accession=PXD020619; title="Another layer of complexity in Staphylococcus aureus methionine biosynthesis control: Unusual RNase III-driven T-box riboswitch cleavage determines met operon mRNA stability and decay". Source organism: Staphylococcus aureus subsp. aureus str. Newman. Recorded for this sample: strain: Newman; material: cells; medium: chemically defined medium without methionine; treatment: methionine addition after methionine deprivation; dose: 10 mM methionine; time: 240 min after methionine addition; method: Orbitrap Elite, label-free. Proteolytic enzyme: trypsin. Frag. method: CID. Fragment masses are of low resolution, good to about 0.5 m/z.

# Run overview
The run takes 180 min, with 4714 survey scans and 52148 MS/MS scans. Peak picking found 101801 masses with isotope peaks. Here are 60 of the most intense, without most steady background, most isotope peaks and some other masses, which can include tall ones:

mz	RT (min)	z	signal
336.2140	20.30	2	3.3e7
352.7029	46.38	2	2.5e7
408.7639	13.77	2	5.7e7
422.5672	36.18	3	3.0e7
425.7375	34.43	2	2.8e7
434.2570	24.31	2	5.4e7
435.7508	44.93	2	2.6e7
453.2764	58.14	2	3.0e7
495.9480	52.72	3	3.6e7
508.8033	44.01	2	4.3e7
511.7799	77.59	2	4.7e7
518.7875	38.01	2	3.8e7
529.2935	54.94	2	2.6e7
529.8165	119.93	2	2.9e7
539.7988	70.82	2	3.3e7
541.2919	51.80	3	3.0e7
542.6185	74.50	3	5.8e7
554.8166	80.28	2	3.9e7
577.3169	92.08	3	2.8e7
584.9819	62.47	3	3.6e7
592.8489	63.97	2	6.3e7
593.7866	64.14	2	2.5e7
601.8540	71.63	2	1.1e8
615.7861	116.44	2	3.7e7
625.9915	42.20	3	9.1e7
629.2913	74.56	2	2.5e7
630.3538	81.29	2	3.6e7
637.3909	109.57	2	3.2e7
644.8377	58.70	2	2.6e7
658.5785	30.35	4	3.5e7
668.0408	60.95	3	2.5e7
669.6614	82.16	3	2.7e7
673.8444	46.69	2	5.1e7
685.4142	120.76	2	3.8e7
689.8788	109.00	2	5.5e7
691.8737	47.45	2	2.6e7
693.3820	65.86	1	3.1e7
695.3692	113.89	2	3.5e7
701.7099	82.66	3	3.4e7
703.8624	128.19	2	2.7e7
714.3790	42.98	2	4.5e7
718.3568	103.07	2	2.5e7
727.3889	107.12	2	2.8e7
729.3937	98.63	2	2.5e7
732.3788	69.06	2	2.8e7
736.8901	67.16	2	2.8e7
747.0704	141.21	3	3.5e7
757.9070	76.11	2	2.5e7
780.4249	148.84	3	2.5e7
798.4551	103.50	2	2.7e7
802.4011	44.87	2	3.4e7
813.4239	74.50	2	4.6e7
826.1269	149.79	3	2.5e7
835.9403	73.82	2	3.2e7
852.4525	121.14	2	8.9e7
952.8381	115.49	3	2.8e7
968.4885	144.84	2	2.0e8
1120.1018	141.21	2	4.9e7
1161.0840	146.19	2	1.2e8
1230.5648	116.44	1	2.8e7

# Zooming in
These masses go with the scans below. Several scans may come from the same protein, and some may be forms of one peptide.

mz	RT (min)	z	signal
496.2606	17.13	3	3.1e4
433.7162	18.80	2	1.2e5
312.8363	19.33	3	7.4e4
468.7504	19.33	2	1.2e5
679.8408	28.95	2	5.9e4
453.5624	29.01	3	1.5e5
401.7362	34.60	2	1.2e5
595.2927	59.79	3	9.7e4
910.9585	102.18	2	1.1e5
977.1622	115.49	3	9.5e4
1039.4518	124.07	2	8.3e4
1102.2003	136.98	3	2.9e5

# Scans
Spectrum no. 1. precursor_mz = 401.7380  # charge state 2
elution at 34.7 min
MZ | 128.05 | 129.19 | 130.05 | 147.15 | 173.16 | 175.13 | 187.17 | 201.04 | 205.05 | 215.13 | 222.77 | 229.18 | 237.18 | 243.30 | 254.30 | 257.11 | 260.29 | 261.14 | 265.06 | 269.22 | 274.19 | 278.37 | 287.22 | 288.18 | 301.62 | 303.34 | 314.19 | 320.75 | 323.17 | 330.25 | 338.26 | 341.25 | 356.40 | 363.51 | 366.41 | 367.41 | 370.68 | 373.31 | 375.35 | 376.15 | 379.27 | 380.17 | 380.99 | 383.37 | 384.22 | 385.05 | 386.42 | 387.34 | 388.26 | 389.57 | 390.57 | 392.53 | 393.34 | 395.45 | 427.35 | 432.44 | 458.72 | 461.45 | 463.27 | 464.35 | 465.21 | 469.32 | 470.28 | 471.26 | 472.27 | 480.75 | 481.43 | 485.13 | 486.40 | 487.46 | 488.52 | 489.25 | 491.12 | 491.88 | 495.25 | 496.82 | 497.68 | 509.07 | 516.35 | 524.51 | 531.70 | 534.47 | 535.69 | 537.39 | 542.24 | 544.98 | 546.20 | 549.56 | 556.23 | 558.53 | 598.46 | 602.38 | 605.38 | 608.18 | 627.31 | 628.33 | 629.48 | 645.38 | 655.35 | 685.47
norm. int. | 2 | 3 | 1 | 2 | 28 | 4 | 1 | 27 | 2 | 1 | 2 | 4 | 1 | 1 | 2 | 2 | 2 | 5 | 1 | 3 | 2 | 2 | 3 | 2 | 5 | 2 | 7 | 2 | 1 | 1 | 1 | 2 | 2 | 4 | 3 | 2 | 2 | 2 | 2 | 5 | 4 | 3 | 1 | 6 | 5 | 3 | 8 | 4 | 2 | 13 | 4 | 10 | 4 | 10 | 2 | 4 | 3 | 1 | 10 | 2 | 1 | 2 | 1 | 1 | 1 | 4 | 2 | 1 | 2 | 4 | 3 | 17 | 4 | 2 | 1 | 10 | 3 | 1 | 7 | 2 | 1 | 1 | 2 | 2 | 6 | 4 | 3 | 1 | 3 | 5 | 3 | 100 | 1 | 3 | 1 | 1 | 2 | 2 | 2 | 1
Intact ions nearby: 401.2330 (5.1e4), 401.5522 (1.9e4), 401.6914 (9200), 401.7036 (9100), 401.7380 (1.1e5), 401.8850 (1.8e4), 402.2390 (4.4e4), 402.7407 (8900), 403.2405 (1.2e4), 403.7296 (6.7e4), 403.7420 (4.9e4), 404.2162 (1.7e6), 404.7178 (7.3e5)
Peptide candidates:
- SIILDNK	firm
Fragment matches: 173.16 = a2, 201.04 = b2, 261.14 = y2, 314.19 = b3, 376.15 = y3, 392.53 = p-H2O²⁺, 427.35 = b4, 489.25 = y4, 542.24 = b5, 602.38 = y5

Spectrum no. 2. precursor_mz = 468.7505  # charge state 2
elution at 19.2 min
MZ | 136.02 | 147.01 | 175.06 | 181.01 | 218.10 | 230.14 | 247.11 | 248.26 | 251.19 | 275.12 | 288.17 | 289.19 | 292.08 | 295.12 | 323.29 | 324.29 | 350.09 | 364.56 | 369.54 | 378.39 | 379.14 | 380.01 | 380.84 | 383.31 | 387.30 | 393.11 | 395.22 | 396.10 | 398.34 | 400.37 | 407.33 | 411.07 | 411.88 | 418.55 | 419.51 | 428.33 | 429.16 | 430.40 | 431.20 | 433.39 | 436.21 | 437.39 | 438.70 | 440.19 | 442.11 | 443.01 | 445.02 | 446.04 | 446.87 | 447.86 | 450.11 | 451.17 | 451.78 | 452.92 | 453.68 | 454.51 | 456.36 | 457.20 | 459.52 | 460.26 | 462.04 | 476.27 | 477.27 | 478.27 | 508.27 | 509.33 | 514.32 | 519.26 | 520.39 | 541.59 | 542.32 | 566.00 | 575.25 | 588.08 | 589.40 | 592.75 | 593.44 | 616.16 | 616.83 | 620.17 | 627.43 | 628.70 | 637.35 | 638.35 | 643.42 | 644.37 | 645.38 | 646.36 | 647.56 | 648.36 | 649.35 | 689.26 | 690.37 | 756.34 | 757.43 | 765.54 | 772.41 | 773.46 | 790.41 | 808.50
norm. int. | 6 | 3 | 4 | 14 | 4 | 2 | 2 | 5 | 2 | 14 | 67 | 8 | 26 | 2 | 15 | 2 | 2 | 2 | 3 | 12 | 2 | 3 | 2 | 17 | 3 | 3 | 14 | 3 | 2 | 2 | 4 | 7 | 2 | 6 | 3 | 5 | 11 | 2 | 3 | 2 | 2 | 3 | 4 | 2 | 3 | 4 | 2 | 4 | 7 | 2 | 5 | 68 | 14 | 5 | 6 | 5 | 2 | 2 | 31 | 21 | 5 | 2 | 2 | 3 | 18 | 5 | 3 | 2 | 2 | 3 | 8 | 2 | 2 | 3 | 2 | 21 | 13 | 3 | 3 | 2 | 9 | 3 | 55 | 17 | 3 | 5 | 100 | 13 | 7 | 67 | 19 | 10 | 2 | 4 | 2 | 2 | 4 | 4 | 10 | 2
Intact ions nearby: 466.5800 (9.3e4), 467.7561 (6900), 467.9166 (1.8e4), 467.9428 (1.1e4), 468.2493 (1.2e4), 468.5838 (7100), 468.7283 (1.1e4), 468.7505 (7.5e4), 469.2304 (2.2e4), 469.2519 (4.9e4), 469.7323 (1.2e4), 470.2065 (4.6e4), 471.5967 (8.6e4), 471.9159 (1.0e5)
Peptide candidates:
- YQHLFTK	firm
Fragment matches: 147.01 = y1, 230.14 = y2-H2O, 275.12 = b2-NH3, 292.08 = b2, 323.29 = y5²⁺, 395.22 = y3, 396.10 = y3 M+1, 411.07 = b3-H2O, 411.88 = b3-H2O M+1, 429.16 = b3, 459.52 = p-H2O²⁺, 508.27 = y4, 509.33 = y4 M+1, 542.32 = b4, 645.38 = y5, 646.36 = y5 M+1, 689.26 = b5, 690.37 = b5 M+1, 756.34 = y6-NH3, 757.43 = y6-NH3 M+1, 772.41 = b6-H2O, 790.41 = b6

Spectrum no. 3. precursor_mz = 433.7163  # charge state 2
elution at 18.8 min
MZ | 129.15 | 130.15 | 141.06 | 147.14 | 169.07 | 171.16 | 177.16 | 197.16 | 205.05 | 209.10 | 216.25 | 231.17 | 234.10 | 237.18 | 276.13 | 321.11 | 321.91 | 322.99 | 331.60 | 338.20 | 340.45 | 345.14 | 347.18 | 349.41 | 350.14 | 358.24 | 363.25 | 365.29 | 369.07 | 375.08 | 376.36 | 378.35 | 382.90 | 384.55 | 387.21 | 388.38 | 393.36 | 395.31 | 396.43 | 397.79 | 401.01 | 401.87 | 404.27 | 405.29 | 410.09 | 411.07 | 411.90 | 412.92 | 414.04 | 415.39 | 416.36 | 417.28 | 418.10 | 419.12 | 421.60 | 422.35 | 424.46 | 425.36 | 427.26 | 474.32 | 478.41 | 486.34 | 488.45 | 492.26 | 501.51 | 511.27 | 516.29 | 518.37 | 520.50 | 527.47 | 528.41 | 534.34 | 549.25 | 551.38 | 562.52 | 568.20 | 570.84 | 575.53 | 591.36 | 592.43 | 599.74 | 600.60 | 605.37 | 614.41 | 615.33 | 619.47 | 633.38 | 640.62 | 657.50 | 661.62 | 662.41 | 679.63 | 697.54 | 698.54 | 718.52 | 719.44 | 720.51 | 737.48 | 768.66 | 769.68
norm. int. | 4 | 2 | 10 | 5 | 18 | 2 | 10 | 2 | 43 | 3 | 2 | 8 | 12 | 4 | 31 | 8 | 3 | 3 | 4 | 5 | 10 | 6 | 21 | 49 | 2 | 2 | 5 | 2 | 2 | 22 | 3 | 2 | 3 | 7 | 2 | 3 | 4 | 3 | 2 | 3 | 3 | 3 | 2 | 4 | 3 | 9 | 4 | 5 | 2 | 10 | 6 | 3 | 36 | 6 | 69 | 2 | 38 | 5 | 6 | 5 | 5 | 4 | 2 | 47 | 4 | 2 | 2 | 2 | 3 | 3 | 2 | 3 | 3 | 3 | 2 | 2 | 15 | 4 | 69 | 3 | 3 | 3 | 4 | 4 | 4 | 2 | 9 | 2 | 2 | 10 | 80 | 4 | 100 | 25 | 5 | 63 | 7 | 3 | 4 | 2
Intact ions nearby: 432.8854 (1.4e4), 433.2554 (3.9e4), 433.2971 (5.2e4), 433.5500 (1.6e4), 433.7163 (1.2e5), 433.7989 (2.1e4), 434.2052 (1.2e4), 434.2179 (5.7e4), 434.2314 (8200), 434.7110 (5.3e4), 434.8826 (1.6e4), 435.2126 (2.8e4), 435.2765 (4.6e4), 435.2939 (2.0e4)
Peptide candidates:
- FGAVEESK	firm
Fragment matches: 147.14 = y1, 177.16 = a2, 205.05 = b2, 234.10 = y2, 276.13 = b3, 347.18 = a4, 363.25 = y3, 375.08 = b4, 424.46 = p-H2O²⁺, 486.34 = b5-H2O, 492.26 = y4, 591.36 = y5, 592.43 = y5 M+1, 615.33 = b6-H2O, 633.38 = b6, 662.41 = y6, 719.44 = y7

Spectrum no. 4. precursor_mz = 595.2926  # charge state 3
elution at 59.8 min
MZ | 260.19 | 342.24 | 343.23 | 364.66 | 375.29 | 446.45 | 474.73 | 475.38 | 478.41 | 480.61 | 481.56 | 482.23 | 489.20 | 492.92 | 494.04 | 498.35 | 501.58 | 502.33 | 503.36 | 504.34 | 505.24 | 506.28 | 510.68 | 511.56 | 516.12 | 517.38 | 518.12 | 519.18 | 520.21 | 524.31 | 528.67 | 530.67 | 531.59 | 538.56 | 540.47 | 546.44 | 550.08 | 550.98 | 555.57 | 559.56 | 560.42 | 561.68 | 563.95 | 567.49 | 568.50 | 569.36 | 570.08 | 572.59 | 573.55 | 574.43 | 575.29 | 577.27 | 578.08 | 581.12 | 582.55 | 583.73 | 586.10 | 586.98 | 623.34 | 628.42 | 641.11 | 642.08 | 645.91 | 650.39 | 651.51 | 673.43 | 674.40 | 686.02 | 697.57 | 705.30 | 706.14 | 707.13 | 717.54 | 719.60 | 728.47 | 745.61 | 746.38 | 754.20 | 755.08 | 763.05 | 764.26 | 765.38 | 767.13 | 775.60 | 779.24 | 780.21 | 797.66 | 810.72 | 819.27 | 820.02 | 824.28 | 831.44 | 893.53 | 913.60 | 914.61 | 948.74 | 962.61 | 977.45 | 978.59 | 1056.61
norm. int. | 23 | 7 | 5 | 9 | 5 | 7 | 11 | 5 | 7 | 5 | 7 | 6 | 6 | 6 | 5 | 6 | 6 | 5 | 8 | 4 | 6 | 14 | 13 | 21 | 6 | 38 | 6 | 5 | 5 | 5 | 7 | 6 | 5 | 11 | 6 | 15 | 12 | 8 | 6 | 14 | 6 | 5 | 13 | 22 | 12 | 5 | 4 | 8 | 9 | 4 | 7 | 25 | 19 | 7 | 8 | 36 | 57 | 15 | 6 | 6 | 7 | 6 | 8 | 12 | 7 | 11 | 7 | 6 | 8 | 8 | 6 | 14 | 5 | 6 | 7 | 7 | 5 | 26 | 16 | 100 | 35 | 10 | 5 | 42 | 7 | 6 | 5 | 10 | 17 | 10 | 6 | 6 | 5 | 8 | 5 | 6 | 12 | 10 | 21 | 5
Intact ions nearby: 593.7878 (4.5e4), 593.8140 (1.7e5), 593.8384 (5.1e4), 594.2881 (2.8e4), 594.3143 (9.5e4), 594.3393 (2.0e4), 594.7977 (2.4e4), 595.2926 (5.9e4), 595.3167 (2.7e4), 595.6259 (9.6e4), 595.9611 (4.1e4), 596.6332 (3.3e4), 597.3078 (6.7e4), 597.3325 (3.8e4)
Peptide candidates:
- FSHKLDYENFQDLK	firm
Fragment matches: 260.19 = y2, 364.66 = b6²⁺, 375.29 = y3, 503.36 = y4, 510.68 = b8²⁺, 517.38 = y12³⁺, 546.44 = y13³⁺, 577.27 = y9-H2O²⁺, 586.10 = y9²⁺, 650.39 = y5, 707.13 = y11²⁺, 728.47 = b6, 763.05 = b12²⁺, 775.60 = y12²⁺, 819.27 = y13²⁺ or b13²⁺, 893.53 = y7, 1056.61 = y8

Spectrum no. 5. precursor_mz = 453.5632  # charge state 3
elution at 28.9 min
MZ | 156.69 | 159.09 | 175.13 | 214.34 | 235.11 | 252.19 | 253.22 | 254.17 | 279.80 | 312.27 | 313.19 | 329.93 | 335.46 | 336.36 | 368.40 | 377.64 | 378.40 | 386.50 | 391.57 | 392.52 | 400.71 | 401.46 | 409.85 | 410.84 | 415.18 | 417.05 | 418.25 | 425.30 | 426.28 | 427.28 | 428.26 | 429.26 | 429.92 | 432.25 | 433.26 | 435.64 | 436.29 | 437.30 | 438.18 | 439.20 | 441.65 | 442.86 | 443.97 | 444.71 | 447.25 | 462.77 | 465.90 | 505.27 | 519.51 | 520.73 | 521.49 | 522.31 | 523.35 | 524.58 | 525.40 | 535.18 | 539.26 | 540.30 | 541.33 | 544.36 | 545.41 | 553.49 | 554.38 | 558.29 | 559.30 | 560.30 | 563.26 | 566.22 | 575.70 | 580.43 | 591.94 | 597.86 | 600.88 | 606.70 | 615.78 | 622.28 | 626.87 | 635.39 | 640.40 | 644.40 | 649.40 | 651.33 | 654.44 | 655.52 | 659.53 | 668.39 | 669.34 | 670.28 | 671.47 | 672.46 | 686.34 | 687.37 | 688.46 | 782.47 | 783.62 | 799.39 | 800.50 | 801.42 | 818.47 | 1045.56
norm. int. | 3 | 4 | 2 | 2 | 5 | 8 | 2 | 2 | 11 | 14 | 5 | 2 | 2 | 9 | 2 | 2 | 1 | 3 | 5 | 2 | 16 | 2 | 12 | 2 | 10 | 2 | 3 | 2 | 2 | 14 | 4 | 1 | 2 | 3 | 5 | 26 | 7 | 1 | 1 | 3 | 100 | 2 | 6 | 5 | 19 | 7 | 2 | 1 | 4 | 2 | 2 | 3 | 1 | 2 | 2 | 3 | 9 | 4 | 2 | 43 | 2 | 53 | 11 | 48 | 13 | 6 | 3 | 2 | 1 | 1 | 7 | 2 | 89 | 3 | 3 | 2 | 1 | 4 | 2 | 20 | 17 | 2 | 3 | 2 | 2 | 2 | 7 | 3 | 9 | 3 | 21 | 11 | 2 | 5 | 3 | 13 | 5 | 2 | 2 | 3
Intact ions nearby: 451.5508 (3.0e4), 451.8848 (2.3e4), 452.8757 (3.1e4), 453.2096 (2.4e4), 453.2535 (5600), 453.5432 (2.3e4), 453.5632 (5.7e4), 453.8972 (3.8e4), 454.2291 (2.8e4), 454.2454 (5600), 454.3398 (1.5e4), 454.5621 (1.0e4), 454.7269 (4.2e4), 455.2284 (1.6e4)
Peptide candidates:
- ASLYYHFDSKK	firm
Fragment matches: 159.09 = b2, 254.17 = b3-H2O, 441.65 = b7²⁺, 462.77 = y7²⁺, 544.36 = y8²⁺, 600.88 = y9²⁺, 644.40 = y10²⁺

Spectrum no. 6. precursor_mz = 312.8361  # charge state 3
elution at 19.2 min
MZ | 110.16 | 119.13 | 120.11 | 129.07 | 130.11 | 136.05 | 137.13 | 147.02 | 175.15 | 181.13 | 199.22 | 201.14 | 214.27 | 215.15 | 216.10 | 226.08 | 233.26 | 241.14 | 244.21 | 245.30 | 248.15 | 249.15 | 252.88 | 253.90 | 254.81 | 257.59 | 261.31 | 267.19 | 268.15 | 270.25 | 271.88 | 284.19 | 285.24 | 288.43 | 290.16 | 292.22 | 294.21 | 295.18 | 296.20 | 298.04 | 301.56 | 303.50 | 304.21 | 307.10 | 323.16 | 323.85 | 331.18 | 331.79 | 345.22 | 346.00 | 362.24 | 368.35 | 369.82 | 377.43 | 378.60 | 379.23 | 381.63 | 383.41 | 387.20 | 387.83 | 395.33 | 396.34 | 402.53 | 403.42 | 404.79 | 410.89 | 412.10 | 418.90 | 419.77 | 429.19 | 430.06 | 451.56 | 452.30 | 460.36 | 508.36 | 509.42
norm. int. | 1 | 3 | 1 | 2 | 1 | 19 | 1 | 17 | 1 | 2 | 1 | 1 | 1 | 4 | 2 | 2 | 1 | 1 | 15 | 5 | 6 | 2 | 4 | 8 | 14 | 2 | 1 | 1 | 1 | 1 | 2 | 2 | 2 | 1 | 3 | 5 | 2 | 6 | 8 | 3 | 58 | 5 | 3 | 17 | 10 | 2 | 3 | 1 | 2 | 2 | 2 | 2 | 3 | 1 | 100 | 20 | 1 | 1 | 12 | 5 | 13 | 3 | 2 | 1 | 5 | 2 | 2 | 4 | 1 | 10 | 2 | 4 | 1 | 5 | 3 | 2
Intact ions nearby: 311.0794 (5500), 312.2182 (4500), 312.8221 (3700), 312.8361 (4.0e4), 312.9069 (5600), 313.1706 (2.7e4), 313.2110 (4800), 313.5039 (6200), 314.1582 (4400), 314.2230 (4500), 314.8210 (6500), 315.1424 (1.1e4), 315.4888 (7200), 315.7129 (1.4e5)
The same neutral mass as scan 2, in a different charge state and at about the same time. The peaks in common include that scan's b2, b3, y1, y3, y4 and y5²⁺.
Peptide candidates:
- YQHLFTK	firm
Fragment matches: 136.05 = Y immonium, 147.02 = y1, 248.15 = y2, 254.81 = y4²⁺, 292.22 = b2, 307.10 = p-H2O³⁺, 323.16 = y5²⁺, 395.33 = y3, 396.34 = y3 M+1, 429.19 = b3, 430.06 = b3 M+1, 508.36 = y4

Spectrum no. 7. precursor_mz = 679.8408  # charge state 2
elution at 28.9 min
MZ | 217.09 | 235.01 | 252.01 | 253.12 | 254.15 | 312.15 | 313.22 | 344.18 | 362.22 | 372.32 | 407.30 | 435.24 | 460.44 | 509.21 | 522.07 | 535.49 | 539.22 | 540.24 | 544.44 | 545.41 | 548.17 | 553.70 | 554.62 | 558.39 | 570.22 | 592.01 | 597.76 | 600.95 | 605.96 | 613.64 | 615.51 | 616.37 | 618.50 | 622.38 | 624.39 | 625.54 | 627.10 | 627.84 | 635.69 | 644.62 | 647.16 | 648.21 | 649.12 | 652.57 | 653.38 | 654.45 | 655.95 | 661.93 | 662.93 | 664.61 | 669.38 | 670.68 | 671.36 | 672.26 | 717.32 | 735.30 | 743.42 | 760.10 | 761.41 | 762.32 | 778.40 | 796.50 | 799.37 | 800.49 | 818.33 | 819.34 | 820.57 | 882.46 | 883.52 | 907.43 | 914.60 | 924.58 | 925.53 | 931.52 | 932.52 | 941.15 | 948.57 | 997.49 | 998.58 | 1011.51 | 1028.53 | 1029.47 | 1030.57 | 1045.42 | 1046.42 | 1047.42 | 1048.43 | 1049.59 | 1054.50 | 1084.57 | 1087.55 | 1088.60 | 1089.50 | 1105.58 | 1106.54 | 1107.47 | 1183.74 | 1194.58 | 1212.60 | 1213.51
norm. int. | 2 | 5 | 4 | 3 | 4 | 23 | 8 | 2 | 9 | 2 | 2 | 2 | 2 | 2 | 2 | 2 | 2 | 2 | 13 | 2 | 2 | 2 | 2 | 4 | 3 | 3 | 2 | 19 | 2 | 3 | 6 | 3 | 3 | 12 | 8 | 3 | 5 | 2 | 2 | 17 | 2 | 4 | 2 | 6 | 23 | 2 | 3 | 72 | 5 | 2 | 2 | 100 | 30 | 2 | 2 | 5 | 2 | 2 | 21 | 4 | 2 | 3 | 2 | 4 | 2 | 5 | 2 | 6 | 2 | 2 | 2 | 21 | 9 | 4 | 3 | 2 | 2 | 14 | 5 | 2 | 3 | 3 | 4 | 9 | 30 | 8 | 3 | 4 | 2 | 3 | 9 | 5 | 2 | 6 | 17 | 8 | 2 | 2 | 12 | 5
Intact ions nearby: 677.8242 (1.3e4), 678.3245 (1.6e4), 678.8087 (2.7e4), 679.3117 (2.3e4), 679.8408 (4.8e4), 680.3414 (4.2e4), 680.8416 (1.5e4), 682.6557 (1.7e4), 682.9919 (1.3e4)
The same neutral mass as scan 5, in a different charge state and at about the same time. The peaks in common include scan 5's y8²⁺, y9²⁺ and y10²⁺.
Peptide candidates:
- ASLYYHFDSKK	firm
Fragment matches: 254.15 = b3-H2O, 362.22 = y3, 407.30 = a4, 544.44 = y8²⁺, 600.95 = y9²⁺, 624.39 = y5, 625.54 = y5 M+1, 644.62 = y10²⁺, 670.68 = p-H2O²⁺, 735.30 = b6, 743.42 = y6-H2O, 761.41 = y6, 762.32 = y6 M+1, 882.46 = b7, 883.52 = b7 M+1, 924.58 = y7, 925.53 = y7 M+1, 997.49 = b8, 998.58 = b8 M+1, 1084.57 = b9, 1087.55 = y8, 1088.60 = y8 M+1, 1212.60 = b10, 1213.51 = b10 M+1

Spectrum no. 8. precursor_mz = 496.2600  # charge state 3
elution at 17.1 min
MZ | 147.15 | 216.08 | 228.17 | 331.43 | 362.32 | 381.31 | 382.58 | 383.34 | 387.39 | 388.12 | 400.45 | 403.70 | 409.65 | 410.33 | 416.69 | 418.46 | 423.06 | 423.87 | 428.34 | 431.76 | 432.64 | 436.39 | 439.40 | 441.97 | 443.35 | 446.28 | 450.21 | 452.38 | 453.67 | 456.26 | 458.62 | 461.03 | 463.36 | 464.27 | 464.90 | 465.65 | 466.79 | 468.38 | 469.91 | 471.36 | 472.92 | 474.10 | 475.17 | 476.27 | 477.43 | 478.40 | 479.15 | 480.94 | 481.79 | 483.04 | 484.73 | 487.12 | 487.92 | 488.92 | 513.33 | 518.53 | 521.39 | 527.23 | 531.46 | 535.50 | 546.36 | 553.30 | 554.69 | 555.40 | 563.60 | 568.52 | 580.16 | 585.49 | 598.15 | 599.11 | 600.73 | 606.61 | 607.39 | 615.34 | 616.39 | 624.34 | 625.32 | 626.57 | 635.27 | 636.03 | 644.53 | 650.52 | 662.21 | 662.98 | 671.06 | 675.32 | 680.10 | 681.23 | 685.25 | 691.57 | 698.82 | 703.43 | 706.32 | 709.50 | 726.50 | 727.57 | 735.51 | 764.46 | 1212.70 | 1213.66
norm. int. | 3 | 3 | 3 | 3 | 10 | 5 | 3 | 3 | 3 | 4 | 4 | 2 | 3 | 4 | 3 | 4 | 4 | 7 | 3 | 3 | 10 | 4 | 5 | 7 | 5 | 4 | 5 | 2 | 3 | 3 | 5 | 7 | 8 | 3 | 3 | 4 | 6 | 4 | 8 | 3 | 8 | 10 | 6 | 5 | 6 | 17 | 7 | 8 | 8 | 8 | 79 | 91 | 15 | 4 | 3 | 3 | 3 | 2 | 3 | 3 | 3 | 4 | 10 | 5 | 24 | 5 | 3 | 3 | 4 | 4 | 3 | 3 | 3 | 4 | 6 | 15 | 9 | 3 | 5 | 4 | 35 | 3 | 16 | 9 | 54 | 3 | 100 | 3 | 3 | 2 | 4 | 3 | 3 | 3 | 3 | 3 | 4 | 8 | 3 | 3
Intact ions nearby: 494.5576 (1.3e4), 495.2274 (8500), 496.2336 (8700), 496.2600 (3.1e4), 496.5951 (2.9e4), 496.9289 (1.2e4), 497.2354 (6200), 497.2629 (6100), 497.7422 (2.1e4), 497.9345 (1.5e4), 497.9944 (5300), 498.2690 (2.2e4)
Compared with scan 7, the neutral mass is about 128.09 Da heavier. The peaks in common include that scan's y3, y5 and y10²⁺. Moved by the same mass: that scan's b9 to 1212.70 (b10 here).
Peptide candidates:
- KASLYYHFDSKK	firm
Fragment matches: 147.15 = y1, 362.32 = y3, 400.45 = b4, 432.64 = b7²⁺, 477.43 = y4, 554.69 = b9-H2O²⁺ or b9-NH3²⁺, 563.60 = b9²⁺ or b5, 624.34 = y5, 644.53 = y10²⁺, 671.06 = b11²⁺, 680.10 = y11²⁺, 726.50 = b6, 1212.70 = b10

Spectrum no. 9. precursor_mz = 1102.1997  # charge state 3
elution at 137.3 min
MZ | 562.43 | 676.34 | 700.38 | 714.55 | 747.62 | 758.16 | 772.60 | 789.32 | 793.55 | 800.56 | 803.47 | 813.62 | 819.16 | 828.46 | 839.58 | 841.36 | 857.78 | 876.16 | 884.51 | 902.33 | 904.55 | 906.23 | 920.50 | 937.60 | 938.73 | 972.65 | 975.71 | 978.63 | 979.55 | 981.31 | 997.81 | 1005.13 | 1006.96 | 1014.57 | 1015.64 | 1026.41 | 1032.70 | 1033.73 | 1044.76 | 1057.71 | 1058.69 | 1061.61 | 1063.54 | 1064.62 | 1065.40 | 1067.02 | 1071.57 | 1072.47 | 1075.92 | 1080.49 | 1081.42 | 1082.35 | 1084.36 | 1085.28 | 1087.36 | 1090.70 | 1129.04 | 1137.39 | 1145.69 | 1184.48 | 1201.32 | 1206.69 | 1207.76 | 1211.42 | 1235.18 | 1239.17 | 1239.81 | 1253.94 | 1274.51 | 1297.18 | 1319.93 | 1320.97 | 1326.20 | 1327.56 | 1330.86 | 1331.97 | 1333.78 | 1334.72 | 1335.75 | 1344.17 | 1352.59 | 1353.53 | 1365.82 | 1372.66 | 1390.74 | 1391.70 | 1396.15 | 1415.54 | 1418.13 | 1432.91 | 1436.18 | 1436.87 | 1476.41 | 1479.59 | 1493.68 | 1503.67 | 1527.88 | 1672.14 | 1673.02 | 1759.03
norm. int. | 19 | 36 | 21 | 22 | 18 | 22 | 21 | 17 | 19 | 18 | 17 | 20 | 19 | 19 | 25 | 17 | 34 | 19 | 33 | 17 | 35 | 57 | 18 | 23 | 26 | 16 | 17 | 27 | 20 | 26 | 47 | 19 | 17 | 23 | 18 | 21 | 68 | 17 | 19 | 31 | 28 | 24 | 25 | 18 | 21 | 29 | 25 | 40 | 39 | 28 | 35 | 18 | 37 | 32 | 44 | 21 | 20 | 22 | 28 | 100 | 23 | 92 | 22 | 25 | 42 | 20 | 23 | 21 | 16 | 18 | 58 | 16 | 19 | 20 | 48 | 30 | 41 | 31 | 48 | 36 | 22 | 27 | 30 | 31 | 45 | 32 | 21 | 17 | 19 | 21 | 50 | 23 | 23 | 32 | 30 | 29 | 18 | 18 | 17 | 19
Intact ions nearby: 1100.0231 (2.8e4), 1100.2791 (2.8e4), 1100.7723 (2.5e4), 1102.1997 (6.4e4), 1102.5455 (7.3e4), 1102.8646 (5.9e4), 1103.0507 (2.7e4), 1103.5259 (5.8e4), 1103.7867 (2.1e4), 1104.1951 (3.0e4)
Peptide candidates:
- MYVQLSNTPEEFSGN[Deamidated]IYGQIQDLNQSLSK	good
Fragment matches: 562.43 = y5, 676.34 = y6, 747.62 = y13²⁺, 904.55 = y8, 920.50 = b8-NH3, 937.60 = b8, 1014.57 = y9-H2O, 1015.64 = y9-H2O M+1, 1032.70 = y9, 1033.73 = y9 M+1, 1071.57 = y19²⁺ or b19-H2O²⁺, 1080.49 = b19²⁺, 1137.39 = b20²⁺, 1145.69 = y10, 1184.48 = y21²⁺, 1201.32 = b21²⁺, 1235.18 = y22²⁺, 1330.86 = y12, 1331.97 = y12 M+1, 1335.75 = y24²⁺, 1436.18 = b25²⁺, 1479.59 = b26²⁺, 1493.68 = y13

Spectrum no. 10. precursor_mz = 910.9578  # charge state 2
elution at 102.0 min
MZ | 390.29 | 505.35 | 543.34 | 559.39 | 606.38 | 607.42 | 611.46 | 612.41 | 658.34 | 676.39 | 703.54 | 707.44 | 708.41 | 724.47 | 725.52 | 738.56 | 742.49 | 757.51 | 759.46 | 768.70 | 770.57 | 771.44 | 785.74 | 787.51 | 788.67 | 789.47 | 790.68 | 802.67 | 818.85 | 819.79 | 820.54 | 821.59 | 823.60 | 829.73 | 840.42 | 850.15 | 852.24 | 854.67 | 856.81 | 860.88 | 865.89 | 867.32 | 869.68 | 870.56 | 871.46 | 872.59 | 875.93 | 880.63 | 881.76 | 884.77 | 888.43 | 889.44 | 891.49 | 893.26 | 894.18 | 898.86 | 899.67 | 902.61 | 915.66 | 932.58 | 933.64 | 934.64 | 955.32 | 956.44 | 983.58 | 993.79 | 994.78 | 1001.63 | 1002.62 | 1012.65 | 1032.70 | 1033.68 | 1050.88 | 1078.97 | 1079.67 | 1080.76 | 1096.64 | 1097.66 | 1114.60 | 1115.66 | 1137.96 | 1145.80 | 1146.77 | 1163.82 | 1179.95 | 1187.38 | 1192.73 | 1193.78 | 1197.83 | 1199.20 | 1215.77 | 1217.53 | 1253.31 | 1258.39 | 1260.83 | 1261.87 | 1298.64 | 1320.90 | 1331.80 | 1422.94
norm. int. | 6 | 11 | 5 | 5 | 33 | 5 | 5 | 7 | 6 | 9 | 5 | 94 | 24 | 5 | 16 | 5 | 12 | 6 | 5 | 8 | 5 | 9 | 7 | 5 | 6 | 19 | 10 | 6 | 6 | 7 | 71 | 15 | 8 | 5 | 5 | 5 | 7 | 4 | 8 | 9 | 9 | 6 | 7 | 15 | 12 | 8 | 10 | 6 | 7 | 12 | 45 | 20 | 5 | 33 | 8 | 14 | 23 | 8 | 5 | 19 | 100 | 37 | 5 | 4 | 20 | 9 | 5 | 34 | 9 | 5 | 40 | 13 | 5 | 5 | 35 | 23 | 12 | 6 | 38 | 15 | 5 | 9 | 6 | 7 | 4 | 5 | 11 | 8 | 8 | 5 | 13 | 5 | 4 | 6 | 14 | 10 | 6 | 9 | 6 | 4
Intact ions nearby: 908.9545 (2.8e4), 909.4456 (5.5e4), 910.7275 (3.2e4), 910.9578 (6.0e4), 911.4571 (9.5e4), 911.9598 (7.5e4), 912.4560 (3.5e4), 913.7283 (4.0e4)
Peptide candidates:
- LTDC[Carbamidomethyl]ADLVLLTTDQSR	firm
Fragment matches: 390.29 = y3, 505.35 = y4, 543.34 = b5-H2O, 606.38 = y5, 607.42 = y5 M+1, 658.34 = b6-H2O, 676.39 = b6, 707.44 = y6, 708.41 = y6 M+1, 771.44 = b7-H2O, 789.47 = b7, 820.54 = y7, 821.59 = y7 M+1, 854.67 = y15²⁺, 870.56 = b8-H2O, 888.43 = b8, 889.44 = b8 M+1, 915.66 = y8-H2O, 933.64 = y8, 934.64 = y8 M+1, 983.58 = b9-H2O, 1001.63 = b9, 1002.62 = b9 M+1, 1032.70 = y9, 1033.68 = y9 M+1, 1096.64 = b10-H2O, 1097.66 = b10-H2O M+1, 1114.60 = b10, 1115.66 = b10 M+1, 1145.80 = y10, 1146.77 = y10 M+1, 1197.83 = b11-H2O, 1215.77 = b11, 1260.83 = y11, 1261.87 = y11 M+1, 1331.80 = y12

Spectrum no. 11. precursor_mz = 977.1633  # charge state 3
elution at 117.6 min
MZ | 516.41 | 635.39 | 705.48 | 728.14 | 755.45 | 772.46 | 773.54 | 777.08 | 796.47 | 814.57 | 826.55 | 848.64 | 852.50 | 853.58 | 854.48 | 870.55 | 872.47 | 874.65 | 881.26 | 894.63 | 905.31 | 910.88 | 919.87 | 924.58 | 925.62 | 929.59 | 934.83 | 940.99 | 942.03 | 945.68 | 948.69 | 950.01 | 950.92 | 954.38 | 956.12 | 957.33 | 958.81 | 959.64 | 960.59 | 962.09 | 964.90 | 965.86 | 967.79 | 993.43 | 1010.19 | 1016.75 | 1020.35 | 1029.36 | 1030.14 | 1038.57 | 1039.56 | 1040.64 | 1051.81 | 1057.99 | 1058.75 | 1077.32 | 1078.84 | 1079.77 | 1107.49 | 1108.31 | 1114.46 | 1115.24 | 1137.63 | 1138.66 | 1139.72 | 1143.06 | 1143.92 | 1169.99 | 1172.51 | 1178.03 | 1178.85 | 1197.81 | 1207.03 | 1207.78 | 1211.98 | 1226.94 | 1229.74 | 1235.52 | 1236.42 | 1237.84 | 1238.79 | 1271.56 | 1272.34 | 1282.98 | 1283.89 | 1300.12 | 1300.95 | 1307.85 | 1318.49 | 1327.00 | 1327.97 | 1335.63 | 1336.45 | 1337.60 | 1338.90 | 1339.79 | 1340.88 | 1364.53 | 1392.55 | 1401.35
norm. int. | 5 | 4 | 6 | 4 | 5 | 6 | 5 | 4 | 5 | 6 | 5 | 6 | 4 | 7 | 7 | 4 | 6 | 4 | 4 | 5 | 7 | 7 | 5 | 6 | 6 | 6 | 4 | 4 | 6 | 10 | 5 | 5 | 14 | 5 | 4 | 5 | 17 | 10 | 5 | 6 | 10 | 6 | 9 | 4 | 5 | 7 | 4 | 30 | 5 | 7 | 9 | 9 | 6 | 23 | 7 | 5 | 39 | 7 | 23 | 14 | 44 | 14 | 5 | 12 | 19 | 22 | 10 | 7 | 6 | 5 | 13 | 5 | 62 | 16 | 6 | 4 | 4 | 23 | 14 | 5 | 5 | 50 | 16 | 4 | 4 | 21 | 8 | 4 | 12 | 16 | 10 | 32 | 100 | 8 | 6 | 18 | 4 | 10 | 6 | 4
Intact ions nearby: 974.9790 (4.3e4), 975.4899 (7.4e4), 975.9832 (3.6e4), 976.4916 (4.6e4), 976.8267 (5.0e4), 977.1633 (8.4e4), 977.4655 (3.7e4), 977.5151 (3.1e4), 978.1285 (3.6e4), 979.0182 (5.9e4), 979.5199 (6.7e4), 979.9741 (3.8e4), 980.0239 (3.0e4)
Peptide candidates: unidentified

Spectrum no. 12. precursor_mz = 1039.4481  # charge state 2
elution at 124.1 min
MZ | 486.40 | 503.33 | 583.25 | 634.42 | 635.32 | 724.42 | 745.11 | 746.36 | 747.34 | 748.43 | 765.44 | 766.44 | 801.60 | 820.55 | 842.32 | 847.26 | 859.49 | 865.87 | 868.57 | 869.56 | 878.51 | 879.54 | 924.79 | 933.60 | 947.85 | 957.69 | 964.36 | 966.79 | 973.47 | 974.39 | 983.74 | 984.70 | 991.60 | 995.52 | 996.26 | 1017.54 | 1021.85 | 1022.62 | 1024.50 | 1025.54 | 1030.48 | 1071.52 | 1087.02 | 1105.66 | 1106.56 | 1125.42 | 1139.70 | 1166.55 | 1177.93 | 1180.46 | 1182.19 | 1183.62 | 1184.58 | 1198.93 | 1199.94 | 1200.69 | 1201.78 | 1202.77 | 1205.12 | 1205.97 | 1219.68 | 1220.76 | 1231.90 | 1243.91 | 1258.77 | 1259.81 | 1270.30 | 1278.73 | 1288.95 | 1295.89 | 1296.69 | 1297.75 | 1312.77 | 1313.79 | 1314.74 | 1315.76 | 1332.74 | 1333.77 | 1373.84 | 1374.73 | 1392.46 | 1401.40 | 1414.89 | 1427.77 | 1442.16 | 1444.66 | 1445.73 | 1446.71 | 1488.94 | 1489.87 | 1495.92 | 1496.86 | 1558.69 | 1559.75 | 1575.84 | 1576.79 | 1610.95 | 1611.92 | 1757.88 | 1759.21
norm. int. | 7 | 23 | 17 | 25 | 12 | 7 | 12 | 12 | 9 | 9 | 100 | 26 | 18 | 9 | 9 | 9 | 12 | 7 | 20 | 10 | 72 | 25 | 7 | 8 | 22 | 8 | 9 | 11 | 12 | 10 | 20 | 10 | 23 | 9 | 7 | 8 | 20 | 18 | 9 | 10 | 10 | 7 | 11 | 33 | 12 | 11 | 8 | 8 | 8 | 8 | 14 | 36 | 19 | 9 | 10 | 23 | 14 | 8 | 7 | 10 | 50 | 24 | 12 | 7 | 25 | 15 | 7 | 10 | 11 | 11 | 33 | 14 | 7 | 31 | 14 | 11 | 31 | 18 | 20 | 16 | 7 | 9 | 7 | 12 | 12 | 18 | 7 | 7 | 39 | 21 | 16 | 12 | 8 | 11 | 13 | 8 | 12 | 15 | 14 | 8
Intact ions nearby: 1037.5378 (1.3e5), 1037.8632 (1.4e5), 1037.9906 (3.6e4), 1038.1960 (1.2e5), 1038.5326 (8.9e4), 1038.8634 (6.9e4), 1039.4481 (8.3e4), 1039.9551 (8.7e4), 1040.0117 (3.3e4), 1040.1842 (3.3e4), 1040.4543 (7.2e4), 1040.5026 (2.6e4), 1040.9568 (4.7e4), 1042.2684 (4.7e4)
Peptide candidates:
- C[Carbamidomethyl]C[Carbamidomethyl]FDYLNNIIMMNQNK	firm
Fragment matches: 486.40 = y4-NH3, 503.33 = y4, 583.25 = b4, 634.42 = y5, 635.32 = y5 M+1, 746.36 = b5, 748.43 = y6-NH3 or y12²⁺, 765.44 = y6, 766.44 = y6 M+1, 859.49 = b6, 878.51 = y7, 973.47 = b7, 991.60 = y8, 1030.48 = p-H2O²⁺, 1105.66 = y9, 1106.56 = y9 M+1, 1183.62 = b9-NH3, 1184.58 = b9-NH3 M+1, 1200.69 = b9, 1201.78 = b9 M+1, 1219.68 = y10, 1220.76 = y10 M+1, 1296.69 = b10-NH3, 1297.75 = b10-NH3 M+1, 1313.79 = b10, 1314.74 = b10 M+1, 1332.74 = y11, 1333.77 = y11 M+1, 1444.66 = b11, 1445.73 = b11 M+1, 1495.92 = y12, 1496.86 = y12 M+1, 1558.69 = b12-NH3, 1575.84 = b12, 1576.79 = b12 M+1, 1610.95 = y13, 1757.88 = y14

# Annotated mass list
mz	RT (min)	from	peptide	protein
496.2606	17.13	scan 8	KASLYYHFDSKK	icaR
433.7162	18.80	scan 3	FGAVEESK	icaR
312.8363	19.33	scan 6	YQHLFTK	Uncharacterized protein (A0A0H3KDX1)
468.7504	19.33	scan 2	YQHLFTK	Uncharacterized protein (A0A0H3KDX1)
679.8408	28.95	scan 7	ASLYYHFDSKK	icaR
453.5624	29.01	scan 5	ASLYYHFDSKK	icaR
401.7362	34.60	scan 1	SIILDNK	Uncharacterized protein (A0A0H3KDX1)
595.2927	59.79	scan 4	FSHKLDYENFQDLK	Uncharacterized protein (A0A0H3KDX1)
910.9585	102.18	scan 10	LTDC[Carbamidomethyl]ADLVLLTTDQSR	Uncharacterized protein (A0A0H3KDX1)
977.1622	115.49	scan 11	no label	-
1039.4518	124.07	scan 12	C[Carbamidomethyl]C[Carbamidomethyl]FDYLNNIIMMNQNK	icaR
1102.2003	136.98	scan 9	MYVQLSNTPEEFSGN[Deamidated]IYGQIQDLNQSLSK	icaR

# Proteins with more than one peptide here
- Scans 1, 2, 4, 6 and 10: 4 peptides of Uncharacterized protein (NWMN_0259, A0A0H3KDX1). These scans cover residues 10-16, 54-67, 206-221 and 260-266 of its 266 residues.
- Scans 3, 5, 7, 8, 9 and 12: 5 peptides of Biofilm operon icaADBC HTH-type negative transcriptional regulator IcaR (icaR, A6QKF4). These scans cover residues 34-45, 54-69, 95-123 and 162-169 of its 186 residues.